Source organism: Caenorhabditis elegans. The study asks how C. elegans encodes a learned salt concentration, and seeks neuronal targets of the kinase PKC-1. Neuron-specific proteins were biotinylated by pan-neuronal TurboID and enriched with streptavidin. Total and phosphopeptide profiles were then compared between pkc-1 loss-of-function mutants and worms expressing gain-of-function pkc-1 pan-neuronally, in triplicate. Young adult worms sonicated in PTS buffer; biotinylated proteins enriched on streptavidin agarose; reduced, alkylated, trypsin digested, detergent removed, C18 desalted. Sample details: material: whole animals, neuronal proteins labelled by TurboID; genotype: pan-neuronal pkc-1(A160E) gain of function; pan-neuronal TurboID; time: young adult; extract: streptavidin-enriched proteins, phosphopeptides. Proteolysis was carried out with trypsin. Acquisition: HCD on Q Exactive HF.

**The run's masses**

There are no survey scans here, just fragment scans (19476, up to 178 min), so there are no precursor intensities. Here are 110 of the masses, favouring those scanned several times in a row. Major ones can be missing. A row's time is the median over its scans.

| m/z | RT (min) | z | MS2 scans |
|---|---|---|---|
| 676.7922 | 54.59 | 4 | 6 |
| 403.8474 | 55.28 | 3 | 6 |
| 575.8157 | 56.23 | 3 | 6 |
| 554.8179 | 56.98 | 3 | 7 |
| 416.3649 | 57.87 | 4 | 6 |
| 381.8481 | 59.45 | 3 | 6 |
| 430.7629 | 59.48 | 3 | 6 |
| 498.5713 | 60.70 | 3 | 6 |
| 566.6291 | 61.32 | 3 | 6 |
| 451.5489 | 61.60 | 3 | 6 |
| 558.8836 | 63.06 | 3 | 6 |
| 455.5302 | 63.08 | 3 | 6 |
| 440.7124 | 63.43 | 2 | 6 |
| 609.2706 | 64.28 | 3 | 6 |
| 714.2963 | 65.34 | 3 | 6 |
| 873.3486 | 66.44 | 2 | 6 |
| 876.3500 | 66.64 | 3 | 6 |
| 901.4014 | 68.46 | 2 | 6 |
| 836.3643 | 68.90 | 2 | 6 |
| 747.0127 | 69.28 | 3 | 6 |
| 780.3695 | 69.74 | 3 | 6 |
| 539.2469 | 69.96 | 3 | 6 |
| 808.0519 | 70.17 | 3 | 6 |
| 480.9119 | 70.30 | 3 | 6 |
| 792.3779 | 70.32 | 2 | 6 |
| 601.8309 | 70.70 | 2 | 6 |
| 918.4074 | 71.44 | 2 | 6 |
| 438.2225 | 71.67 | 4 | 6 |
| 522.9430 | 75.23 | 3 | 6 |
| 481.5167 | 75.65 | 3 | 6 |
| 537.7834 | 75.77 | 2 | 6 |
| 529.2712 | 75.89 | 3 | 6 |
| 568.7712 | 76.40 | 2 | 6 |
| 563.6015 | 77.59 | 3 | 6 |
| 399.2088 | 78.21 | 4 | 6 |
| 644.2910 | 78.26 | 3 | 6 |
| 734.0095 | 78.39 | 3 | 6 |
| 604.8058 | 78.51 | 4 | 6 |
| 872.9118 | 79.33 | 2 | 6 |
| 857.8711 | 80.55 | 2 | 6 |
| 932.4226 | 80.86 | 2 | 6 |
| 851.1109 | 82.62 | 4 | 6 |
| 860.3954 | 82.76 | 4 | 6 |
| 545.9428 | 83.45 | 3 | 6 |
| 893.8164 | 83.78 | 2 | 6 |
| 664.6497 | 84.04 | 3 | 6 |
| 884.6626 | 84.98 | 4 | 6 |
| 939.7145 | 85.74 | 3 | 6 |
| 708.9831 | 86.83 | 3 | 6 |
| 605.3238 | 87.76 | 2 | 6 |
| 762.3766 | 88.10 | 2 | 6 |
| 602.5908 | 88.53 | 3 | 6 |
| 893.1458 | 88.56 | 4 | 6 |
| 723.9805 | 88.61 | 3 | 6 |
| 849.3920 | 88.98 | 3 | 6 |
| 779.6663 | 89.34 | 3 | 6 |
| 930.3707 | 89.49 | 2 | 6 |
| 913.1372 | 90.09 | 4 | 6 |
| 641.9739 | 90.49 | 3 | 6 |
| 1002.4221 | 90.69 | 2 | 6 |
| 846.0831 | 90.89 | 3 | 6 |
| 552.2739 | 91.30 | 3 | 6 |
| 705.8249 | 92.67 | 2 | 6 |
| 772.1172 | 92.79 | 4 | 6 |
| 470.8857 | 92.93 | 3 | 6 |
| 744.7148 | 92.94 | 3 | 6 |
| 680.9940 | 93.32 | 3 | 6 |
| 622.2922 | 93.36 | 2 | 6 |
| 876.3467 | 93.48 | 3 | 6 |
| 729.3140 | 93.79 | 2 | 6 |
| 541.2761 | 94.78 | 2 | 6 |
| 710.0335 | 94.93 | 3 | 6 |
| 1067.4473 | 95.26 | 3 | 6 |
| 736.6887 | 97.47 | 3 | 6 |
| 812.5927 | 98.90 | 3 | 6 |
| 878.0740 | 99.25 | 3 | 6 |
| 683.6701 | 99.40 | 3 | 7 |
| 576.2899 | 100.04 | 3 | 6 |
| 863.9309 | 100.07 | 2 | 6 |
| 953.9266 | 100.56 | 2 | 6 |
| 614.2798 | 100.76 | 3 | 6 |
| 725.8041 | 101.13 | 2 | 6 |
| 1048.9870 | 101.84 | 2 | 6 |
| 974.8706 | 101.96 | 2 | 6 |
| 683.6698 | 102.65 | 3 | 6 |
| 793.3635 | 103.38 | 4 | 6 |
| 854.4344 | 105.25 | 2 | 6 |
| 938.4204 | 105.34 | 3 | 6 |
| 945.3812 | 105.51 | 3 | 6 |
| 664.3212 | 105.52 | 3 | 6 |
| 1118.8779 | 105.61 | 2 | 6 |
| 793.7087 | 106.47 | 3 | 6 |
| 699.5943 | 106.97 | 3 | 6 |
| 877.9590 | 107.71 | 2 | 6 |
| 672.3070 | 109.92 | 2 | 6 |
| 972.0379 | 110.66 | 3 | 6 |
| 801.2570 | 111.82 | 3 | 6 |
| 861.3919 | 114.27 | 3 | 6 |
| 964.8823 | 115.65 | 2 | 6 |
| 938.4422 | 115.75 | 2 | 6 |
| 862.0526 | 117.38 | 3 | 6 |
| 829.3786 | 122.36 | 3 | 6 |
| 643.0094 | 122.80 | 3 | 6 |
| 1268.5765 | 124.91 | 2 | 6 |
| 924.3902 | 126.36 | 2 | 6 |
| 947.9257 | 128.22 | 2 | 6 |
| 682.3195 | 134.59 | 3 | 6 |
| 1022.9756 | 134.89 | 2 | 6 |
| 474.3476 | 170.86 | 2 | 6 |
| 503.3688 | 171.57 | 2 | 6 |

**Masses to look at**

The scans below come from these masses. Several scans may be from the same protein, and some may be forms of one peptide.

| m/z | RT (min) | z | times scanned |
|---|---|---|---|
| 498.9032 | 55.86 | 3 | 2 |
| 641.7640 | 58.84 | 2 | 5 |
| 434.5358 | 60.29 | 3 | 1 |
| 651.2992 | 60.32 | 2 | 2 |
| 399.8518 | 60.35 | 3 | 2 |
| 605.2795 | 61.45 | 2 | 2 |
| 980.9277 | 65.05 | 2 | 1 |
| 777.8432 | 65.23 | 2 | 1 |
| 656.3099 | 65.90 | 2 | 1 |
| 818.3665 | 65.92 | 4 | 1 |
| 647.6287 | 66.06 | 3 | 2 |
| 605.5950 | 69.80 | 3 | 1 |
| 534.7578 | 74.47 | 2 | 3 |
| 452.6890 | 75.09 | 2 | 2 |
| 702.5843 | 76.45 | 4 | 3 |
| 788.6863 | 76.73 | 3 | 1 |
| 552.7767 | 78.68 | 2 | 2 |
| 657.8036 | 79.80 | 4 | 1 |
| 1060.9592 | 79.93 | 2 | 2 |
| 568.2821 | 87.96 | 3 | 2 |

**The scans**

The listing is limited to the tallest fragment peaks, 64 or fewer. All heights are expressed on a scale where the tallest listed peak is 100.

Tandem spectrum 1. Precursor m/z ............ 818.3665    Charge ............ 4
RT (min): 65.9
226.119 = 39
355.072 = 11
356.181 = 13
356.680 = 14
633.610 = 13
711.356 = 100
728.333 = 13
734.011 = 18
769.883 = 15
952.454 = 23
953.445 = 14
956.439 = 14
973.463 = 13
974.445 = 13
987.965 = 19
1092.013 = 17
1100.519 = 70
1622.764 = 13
Fragment matches: y6 at 711.356, y6++ at 356.181, y18++ at 952.454, y19++ +A at 987.965, y21++ +PQ at 1100.519, y21+++ at 734.011, y21-NH3++ at 1092.013, b10-H3PO4 at 973.463, internal-PQ at 226.119
Candidate sequences:
#1 TVS(+79.97)NSSTSNIPQASASDSKESNTSVPHSSQR [doubtful]
#2 TVSNS(+79.97)STSNIPQASASDSKESNTSVPHSSQR [doubtful]
#3 TVSNSS(+79.97)TSNIPQASASDSKESNTSVPHSSQR [doubtful]
#4 TVSNSSTS(+79.97)NIPQASASDSKESNTSVPHSSQR [doubtful]

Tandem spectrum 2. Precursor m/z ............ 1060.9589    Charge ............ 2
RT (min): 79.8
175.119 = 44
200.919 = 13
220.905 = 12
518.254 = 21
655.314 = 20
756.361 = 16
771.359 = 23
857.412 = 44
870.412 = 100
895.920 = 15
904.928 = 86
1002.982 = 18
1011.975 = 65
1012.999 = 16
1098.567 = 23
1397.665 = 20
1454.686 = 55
Fragment matches: y1 +R at 175.119, y4 +DLD at 518.254, y5 +H at 655.314, y6 +T at 756.361, y7 +T at 857.412, y9 +QL at 1098.567, y12 +PSD at 1397.665, y13 +G at 1454.686, y14++ +S at 771.359, y16++ +PT at 870.412, y17-H3PO4++ at 904.928, parent-H3PO4++ at 1011.975
Candidate sequences:
#1 VDS(+79.97)PTSGPSDQLTTHDLDR [confident]

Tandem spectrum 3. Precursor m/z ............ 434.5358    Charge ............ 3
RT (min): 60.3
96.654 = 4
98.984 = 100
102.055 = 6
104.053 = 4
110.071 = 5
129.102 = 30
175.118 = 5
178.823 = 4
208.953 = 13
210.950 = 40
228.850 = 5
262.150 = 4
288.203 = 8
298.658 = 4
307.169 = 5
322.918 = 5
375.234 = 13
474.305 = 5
Fragment matches: y1 +R at 175.118, y2 +S at 262.150, y3 +L at 375.234, y4 +V at 474.305, imm E at 102.055, imm M at 104.053
Candidate sequences:
#1 KQS(+79.97)QEM(+15.99)VLSR [fairly confident]

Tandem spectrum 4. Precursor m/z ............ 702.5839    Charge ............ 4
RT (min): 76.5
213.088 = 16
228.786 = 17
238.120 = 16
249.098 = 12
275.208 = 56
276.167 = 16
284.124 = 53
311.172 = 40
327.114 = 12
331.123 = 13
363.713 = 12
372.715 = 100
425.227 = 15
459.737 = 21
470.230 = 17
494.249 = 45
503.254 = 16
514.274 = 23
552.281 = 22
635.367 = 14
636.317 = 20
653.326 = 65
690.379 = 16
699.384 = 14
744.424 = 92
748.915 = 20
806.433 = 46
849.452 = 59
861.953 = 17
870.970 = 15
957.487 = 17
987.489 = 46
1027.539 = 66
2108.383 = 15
Fragment matches: y2 +KK at 275.208, y6 at 744.424, y6++ at 372.715, y9 +PAD at 1027.539, y9++ at 514.274, y12++ +ELK at 699.384, y13++ +V at 748.915, y14++ +D at 806.433, y17++ +SSQ at 957.487, y6-H2O++ at 363.713, y12-H2O++ at 690.379, y15-NH3++ at 861.953, b4-H3PO4 at 311.172, internal-DP at 213.088, internal-PAD at 284.124, internal-SQD at 331.123
Candidate sequences:
#1 VAAS(+79.97)PC(+57.02)LDSSQDVELKPADPEKDKK [fairly confident]

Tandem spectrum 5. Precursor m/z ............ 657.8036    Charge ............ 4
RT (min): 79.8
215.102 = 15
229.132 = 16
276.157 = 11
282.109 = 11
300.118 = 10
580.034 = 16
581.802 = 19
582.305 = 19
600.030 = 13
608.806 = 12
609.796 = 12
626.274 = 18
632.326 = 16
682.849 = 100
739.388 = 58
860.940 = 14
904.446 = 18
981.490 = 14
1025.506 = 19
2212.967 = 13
Fragment matches: y2 +EK at 276.157, y9++ at 581.802, y10++ +T at 632.326, y11++ +T at 682.849, y12++ +L at 739.388, y14++ +DQ at 860.940, y15++ +S at 904.446, y17++ +GP at 981.490, b2 +VD at 215.102, b7-H3PO4 at 626.274, internal-PSD-H2O at 282.109, internal-PSD at 300.118, y9++ isotope at 582.305
Candidate sequences:
#1 VDS(+79.97)PTSGPSDQLTTHDLDRHIEK [tentative]
#2 VDSPTS(+79.97)GPSDQLTTHDLDRHIEK [doubtful]
#3 VDSPT(+79.97)SGPSDQLTTHDLDRHIEK [doubtful]

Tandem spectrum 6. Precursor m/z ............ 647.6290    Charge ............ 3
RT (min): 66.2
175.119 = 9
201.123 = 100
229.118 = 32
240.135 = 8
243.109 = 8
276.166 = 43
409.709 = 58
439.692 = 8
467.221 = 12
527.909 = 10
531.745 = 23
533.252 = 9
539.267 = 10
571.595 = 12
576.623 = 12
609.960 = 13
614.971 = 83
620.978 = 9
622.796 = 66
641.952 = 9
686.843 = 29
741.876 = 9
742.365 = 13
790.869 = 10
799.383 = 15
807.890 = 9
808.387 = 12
Fragment matches: y1 +R at 175.119, y2 +T at 276.166, y6++ at 409.709, y7++ +D at 467.221, y8++ +E at 531.745, y13+++ at 571.595, b2 +DL at 229.118, y10-H3PO4++ at 622.796, y11-H3PO4++ at 686.843, y13-H3PO4++ at 807.890, a2 at 201.123, parent-H3PO4+++ at 614.971, parent-NH3+++ at 641.952, internal-NQ at 243.109, y13-H3PO4++ isotope at 808.387
Candidate sequences:
#1 DLNQKS(+79.97)IEDQERETR [confident]

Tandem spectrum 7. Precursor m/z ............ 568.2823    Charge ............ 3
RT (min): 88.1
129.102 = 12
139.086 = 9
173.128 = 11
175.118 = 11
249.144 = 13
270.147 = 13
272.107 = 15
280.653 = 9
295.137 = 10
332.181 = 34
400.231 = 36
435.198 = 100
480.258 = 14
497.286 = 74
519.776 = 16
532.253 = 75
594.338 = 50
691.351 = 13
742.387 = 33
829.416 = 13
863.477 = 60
Fragment matches: y1 +R at 175.118, y3 +PQ at 400.231, y4 +P at 497.286, y4++ at 249.144, y5 +P at 594.338, b3 +RYD at 435.198, b4 +P at 532.253, b6 +PI at 742.387, b7 +S at 829.416, y4-NH3 at 480.258, y6-H3PO4++ at 332.181, y8-H3PO4 at 863.477
Candidate sequences:
#1 RYDPPISIS(+79.97)PPPQR [confident]

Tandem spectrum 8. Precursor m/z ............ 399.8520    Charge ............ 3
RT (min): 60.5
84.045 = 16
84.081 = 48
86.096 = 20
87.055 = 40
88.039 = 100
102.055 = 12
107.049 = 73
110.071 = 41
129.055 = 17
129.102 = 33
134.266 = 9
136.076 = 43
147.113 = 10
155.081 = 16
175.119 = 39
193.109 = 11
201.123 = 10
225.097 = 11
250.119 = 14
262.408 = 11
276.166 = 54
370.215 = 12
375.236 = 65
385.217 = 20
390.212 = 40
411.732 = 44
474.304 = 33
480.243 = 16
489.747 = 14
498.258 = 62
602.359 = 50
Fragment matches: y1 +R at 175.119, y2 +T at 276.166, y3 +V at 375.236, y4 +V at 474.304, y5 +Q at 602.359, y6++ +H at 370.215, y7-H3PO4++ at 411.732, a1 at 87.055, a2 at 250.119, internal-VT at 201.123, imm Q-NH3 at 84.045, imm H at 110.071, imm Y at 136.076
Candidate sequences:
#1 NYT(+79.97)HQVVTR [fairly confident]

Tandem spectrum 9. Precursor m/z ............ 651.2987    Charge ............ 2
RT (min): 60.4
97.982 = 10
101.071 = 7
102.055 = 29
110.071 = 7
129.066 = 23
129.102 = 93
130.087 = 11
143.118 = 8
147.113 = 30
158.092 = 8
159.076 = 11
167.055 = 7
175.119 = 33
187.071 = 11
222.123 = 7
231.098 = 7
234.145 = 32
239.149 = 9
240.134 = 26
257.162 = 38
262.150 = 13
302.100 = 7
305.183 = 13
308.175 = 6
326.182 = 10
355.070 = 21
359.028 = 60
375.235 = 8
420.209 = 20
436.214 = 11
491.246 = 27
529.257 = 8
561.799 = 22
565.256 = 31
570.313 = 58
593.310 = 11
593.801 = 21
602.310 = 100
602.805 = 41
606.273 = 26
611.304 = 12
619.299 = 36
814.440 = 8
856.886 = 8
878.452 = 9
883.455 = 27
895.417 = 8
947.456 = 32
Same neutral mass as scan 3, in a different charge state and at about the same time. The peaks in common include that scan's y1, y2 and y3.
Fragment matches: y1 +R at 175.119, y2 +S at 262.150, y3 +L at 375.235, b2 +KQ at 257.162, y1-NH3 at 158.092, y7-CH4SO at 814.440, y8-H3PO4 at 947.456, b2-H2O at 239.149, b2-NH3 at 240.134, b3-H3PO4 at 326.182, parent-H3PO4++ at 602.310, parent-CH4SO++ at 619.299, imm Q at 101.071, imm E at 102.055
Candidate sequences:
#1 KQS(+79.97)QEM(+15.99)VLSR [confident]

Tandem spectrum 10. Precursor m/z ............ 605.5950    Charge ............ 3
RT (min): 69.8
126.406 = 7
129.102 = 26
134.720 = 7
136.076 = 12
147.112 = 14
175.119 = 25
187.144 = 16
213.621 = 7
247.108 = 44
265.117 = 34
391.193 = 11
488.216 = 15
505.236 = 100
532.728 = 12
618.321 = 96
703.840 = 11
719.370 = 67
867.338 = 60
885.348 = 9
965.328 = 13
Fragment matches: y1 +R at 175.119, y3 +SE at 391.193, y4 +N at 505.236, y5 +L at 618.321, y6 +T at 719.370, y4-NH3 at 488.216, b8-H3PO4 at 885.348, a2 at 265.117, imm Y at 136.076
Candidate sequences:
#1 EYQS(+79.97)HGSNLTLNSER [tentative]
#2 EYQSHGS(+79.97)NLTLNSER [doubtful]

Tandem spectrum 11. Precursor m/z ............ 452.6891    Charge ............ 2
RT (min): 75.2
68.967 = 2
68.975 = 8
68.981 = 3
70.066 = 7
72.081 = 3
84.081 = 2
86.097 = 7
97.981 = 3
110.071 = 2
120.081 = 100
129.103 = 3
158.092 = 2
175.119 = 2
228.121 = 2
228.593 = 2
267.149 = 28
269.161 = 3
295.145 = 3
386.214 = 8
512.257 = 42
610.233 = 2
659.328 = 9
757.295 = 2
Fragment matches: y1 +R at 175.119, y3 +PN at 386.214, y5 +GS(+79.97) at 610.233, y6 +F at 757.295, b2 +FF at 295.145, y1-NH3 at 158.092, y4-H3PO4++ at 228.121, y5-H3PO4 at 512.257, y6-H3PO4 at 659.328, a2 at 267.149, imm P at 70.066, imm F at 120.081
Candidate sequences:
#1 FFGS(+79.97)PNR [confident]

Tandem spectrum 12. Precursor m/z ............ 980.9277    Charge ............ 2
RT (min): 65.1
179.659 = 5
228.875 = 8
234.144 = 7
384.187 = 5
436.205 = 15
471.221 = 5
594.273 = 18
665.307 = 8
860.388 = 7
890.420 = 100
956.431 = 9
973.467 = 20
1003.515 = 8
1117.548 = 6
Fragment matches: y2 +SK at 234.144, y4 +SD at 436.205, y6 +SA at 594.273, y7 +A at 665.307, y9 +PQ at 890.420, y10 +I at 1003.515, y11 +N at 1117.548, b4-H3PO4 at 384.187, b5-H3PO4 at 471.221, b10-H3PO4 at 973.467
Candidate sequences:
#1 T(+79.97)VSNSSTSNIPQASASDSK [doubtful]
#2 TVS(+79.97)NSSTSNIPQASASDSK [doubtful]
#3 TVSNS(+79.97)STSNIPQASASDSK [doubtful]
#4 TVSNSS(+79.97)TSNIPQASASDSK [doubtful]

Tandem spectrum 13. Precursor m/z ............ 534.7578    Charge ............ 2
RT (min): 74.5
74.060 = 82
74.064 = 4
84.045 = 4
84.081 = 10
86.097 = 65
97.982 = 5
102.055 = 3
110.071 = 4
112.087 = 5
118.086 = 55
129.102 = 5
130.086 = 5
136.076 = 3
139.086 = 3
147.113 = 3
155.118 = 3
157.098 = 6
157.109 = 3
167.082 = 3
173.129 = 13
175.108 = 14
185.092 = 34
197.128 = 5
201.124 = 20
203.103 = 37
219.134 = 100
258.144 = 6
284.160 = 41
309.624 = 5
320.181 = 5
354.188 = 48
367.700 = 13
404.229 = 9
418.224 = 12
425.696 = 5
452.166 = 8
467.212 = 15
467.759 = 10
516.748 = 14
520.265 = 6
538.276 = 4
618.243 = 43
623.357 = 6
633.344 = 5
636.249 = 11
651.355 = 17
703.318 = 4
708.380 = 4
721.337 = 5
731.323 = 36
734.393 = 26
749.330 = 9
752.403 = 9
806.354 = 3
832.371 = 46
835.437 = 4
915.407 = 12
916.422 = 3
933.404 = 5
Fragment matches: y1 +V at 118.086, y2 +T at 219.134, y3 +T at 320.181, b3 +RQS(+79.97) at 452.166, b5 +PS at 636.249, b6 +L at 749.330, b7++ +T at 425.696, y2-H2O at 201.124, b3-H3PO4 at 354.188, b5-H3PO4 at 538.276, b5-H2O at 618.243, b5-H2O++ at 309.624, b6-H3PO4 at 651.355, b6-H2O at 731.323, b7-H3PO4 at 752.403, b7-H2O at 832.371, b8-H2O++ at 467.212, a6 at 721.337, internal-PS-CO at 157.098, internal-PS-H2O at 167.082, internal-TT-CO at 175.108, internal-PS at 185.092, internal-TT at 203.103, imm T at 74.060, imm Q-NH3 at 84.045, imm L/I at 86.097, imm R-NH3 at 112.087
Candidate sequences:
#1 RQS(+79.97)PSLTTV [confident]

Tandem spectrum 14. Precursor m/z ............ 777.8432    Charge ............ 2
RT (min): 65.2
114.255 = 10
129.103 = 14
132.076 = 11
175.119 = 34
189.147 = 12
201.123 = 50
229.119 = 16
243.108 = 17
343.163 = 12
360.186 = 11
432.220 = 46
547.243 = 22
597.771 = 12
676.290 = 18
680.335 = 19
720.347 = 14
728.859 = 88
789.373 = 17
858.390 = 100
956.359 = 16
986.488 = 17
Fragment matches: y1 +R at 175.119, y3 +QE at 432.220, y4 +D at 547.243, y5 +E at 676.290, y6 +I at 789.373, b2 +DL at 229.119, b3 +N at 343.163, y7-H3PO4 at 858.390, y8-H3PO4 at 986.488, a2 at 201.123, parent-H3PO4++ at 728.859, internal-NQ at 243.108
Candidate sequences:
#1 DLNQKS(+79.97)IEDQER [confident]

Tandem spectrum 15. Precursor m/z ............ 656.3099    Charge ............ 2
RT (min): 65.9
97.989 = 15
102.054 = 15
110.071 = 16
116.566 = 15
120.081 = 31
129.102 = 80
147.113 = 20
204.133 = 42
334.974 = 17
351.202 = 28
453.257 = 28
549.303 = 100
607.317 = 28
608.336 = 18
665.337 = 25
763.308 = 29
Fragment matches: y1 +K at 147.113, y2 +G at 204.133, y3 +F at 351.202, y5 +PT at 549.303, b6 at 763.308, y1-H2O at 129.102, b4-H3PO4 at 453.257, b6-H3PO4 at 665.337, parent-H3PO4++ at 607.317, imm F at 120.081
Candidate sequences:
#1 LRNS(+79.97)PDPTFGK [confident]

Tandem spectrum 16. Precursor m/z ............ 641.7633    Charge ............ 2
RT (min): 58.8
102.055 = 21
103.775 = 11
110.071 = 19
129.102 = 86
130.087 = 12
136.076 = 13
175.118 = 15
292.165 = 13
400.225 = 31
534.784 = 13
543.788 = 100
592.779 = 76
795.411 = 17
Fragment matches: y1 +R at 175.118, y3 +PQ at 400.225, b2 +KY at 292.165, parent-H3PO4++ at 592.779, imm Y at 136.076
Candidate sequences:
#1 KYS(+79.97)GTVS(+79.97)PQR [leaning]
#2 KYSGT(+79.97)VS(+79.97)PQR [doubtful]
#3 KYS(+79.97)GT(+79.97)VSPQR [doubtful]

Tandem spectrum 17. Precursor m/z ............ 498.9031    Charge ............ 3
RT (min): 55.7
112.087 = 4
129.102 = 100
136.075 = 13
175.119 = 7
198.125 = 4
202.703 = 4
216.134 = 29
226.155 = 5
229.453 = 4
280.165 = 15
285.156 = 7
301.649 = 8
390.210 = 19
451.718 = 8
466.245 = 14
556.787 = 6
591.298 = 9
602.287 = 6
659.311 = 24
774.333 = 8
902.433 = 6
Fragment matches: y1 +R at 175.119, y3 +SQ at 390.210, y5 +PD at 602.287, y5++ at 301.649, y6 +G at 659.311, y7 +D at 774.333, y8 +K at 902.433, y8++ at 451.718, y10++ +PL at 556.787, b2 +SK at 216.134, y11-H3PO4++ at 591.298, b2-H2O at 198.125, b3-H3PO4 at 285.156, parent-H3PO4+++ at 466.245, imm R-NH3 at 112.087
Candidate sequences:
#1 SKS(+79.97)PLKDGPDSQR [confident]

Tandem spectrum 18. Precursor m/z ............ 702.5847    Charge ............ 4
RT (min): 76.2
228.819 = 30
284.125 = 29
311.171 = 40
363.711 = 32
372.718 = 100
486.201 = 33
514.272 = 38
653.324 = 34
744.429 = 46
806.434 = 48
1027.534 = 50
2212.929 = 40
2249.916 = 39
The same precursor as scan 4 and at about the same time. Shared peaks include scan 4's y6, y6++, y9, y9++ and y14++.
Fragment matches: y6 at 744.429, y6++ at 372.718, y9 +PAD at 1027.534, y9++ at 514.272, y14++ at 806.434, y6-H2O++ at 363.711, b4-H3PO4 at 311.171, internal-PAD at 284.125, internal-PC(+57.02)LD at 486.201
Candidate sequences:
#1 VAAS(+79.97)PC(+57.02)LDSSQDVELKPADPEKDKK [tentative]

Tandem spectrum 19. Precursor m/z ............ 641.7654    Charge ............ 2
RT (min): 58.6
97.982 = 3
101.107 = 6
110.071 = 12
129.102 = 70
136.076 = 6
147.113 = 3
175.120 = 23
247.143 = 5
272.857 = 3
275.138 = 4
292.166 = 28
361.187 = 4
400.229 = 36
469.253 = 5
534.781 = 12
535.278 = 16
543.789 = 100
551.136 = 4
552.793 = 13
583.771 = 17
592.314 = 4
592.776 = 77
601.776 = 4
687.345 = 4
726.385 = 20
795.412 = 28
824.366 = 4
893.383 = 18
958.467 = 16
Fragment matches: y1 +R at 175.120, y3 +PQ at 400.229, y7 at 824.366, b2 +KY at 292.166, y4-H3PO4 at 469.253, y7-H3PO4 at 726.385, y8-H3PO4 at 893.383, b2-NH3 at 275.138, b3-H3PO4 at 361.187, a1 at 101.107, parent-H3PO4++ at 592.776, imm Y at 136.076
Candidate sequences:
#1 KYS(+79.97)GTVS(+79.97)PQR [confident]

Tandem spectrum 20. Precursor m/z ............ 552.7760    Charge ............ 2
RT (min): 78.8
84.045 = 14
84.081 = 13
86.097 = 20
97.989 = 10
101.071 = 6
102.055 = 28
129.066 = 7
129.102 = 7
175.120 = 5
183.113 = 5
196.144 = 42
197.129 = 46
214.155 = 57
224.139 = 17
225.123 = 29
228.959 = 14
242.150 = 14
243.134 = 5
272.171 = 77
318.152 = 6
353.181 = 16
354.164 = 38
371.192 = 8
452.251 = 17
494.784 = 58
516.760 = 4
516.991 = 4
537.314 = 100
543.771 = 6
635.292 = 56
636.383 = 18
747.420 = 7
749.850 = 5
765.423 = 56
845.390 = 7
Fragment matches: y1 +R at 175.120, y2 +P at 272.171, y5 +PVS(+79.97) at 635.292, y5++ at 318.152, b2 +QI at 242.150, b3 +E at 371.192, y5-H3PO4 at 537.314, y6-H3PO4 at 636.383, y7-H3PO4 at 765.423, y7-H2O at 845.390, b2-H2O at 224.139, b2-NH3 at 225.123, b3-H2O at 353.181, b3-NH3 at 354.164, b4-H2O at 452.251, a1 at 101.071, a2 at 214.155, parent-H2O++ at 543.771, internal-VP at 197.129, internal-IE at 243.134, imm E-H2O at 84.045, imm L/I at 86.097, imm E at 102.055
Candidate sequences:
#1 QIEVPVS(+79.97)PR [confident]

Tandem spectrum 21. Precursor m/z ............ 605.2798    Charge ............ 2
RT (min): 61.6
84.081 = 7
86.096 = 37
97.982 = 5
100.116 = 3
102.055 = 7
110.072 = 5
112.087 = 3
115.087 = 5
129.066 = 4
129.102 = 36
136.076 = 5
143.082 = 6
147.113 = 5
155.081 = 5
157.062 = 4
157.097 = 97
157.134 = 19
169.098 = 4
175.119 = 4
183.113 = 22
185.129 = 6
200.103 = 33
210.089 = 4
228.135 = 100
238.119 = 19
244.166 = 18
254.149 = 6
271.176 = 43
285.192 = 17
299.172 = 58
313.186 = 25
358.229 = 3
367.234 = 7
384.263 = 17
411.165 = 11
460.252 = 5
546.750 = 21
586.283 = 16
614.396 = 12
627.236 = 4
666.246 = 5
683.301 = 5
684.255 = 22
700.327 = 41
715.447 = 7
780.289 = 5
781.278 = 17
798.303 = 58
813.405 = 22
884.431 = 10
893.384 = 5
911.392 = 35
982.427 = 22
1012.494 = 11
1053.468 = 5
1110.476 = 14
Fragment matches: y1 +K at 147.113, y2 +P at 244.166, y3 +S(+79.97) at 411.165, y5 +TD at 627.236, y6 +G at 684.255, y7 +N at 798.303, y8 +I at 911.392, y9 +A at 982.427, y10 +A at 1053.468, y11 +G at 1110.476, b2 +VG at 157.097, b3 +A at 228.135, b4 +A at 299.172, y3-H3PO4 at 313.186, y6-H3PO4 at 586.283, y6-H2O at 666.246, y7-H3PO4 at 700.327, y7-H2O at 780.289, y7-NH3 at 781.278, y8-H3PO4 at 813.405, y8-H2O at 893.384, a2 at 129.102, a4 at 271.176, internal-AA-CO at 115.087, internal-GA at 129.066, internal-AA at 143.082, internal-AI-CO at 157.134, internal-AI at 185.129, internal-GAA at 200.103, imm K-NH3 at 84.081, imm L/I at 86.096
Candidate sequences:
#1 VGAAINGTDS(+79.97)PK [confident]

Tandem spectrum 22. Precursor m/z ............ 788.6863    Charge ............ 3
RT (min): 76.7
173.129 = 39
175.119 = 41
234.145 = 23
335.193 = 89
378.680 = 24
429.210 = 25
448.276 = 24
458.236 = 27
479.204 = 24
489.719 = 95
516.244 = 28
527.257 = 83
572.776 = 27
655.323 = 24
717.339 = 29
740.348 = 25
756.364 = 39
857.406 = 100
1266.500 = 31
Compared with scan 2, the neutral mass is about 243.13 Da heavier. The peaks in common include scan 2's y1, y5, y6 and y7.
Fragment matches: y1 +R at 175.119, y5 at 655.323, y6 +T at 756.364, y7 +T at 857.406, y7++ at 429.210, b4 at 458.236, b12 at 1266.500, b5-H3PO4 at 527.257
Candidate sequences:
#1 SRVDS(+79.97)PTSGPSDQLTTHDLDR [fairly confident]

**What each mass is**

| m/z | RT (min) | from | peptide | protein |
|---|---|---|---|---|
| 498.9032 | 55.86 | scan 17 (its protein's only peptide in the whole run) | SKS(+79.97)PLKDGPDSQR | Ulp1 protease family, C-terminal catalytic domain containing protein (Q75MI6) (rests on one peptide) |
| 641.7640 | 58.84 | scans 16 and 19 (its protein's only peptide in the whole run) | KYS(+79.97)GTVS(+79.97)PQR | rgs-1 (rests on one peptide) |
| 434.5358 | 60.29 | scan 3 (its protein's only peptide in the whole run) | KQS(+79.97)QEM(+15.99)VLSR | C35A11.4 (rests on one peptide) |
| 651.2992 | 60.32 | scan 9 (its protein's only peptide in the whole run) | KQS(+79.97)QEM(+15.99)VLSR | C35A11.4 (rests on one peptide) |
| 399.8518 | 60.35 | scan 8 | NYT(+79.97)HQVVTR | cdk-7 |
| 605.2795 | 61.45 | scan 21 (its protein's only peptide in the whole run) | VGAAINGTDS(+79.97)PK | hrpk-1 (rests on one peptide) |
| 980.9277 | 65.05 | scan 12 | T(+79.97)VSNSSTSNIPQASASDSK (site uncertain) | dcr-1 |
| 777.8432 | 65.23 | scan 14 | DLNQKS(+79.97)IEDQER | dcr-1 |
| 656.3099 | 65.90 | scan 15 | LRNS(+79.97)PDPTFGK | C2 DOCK-type domain-containing protein (Q20487) |
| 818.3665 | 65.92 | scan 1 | TVS(+79.97)NSSTSNIPQASASDSKESNTSVPHSSQR (only a guess) | dcr-1, if the peptide is right |
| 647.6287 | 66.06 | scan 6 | DLNQKS(+79.97)IEDQERETR | dcr-1 |
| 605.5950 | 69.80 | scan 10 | EYQS(+79.97)HGSNLTLNSER (site uncertain) | C2 DOCK-type domain-containing protein (Q20487) |
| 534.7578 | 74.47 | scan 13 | RQS(+79.97)PSLTTV | dcr-1 |
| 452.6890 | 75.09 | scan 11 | FFGS(+79.97)PNR | cdk-7 |
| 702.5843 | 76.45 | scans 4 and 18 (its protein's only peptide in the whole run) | VAAS(+79.97)PC(+57.02)LDSSQDVELKPADPEKDKK | Phosphoprotein (Q9N443) (rests on one peptide) |
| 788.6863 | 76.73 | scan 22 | SRVDS(+79.97)PTSGPSDQLTTHDLDR | pph-4.1 |
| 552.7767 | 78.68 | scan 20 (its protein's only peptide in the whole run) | QIEVPVS(+79.97)PR | acr-20 (rests on one peptide) |
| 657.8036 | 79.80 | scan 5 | VDS(+79.97)PTSGPSDQLTTHDLDRHIEK (site uncertain) | pph-4.1 |
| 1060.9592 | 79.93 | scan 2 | VDS(+79.97)PTSGPSDQLTTHDLDR | pph-4.1 |
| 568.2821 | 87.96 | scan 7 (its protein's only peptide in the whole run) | RYDPPISIS(+79.97)PPPQR | eps-8 (rests on one peptide) |

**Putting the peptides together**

- Scans 2, 5 and 22: 3 peptides of Serine/threonine-protein phosphatase 4 catalytic subunit 1 (pph-4.1, Q9XW79). These scans cover residues 14-38 of its 333 residues.
- Scans 6, 12, 13 and 14: 4 peptides of Endoribonuclease dcr-1 (dcr-1, P34529). These scans cover residues 961-979, 1078-1092 and 1902-1910 of its 1910 residues. Scan 1 may belong here too.
- Scans 8 and 11: 2 peptides of Cyclin-dependent kinase 7 (cdk-7, G5EFV5). These scans cover residues 154-169 of its 330 residues.
- Scans 10 and 15: 2 peptides of C2 DOCK-type domain-containing protein (CELE_F46H5.4, Q20487). These scans cover residues 556-570 and 1217-1227 of its 2018 residues.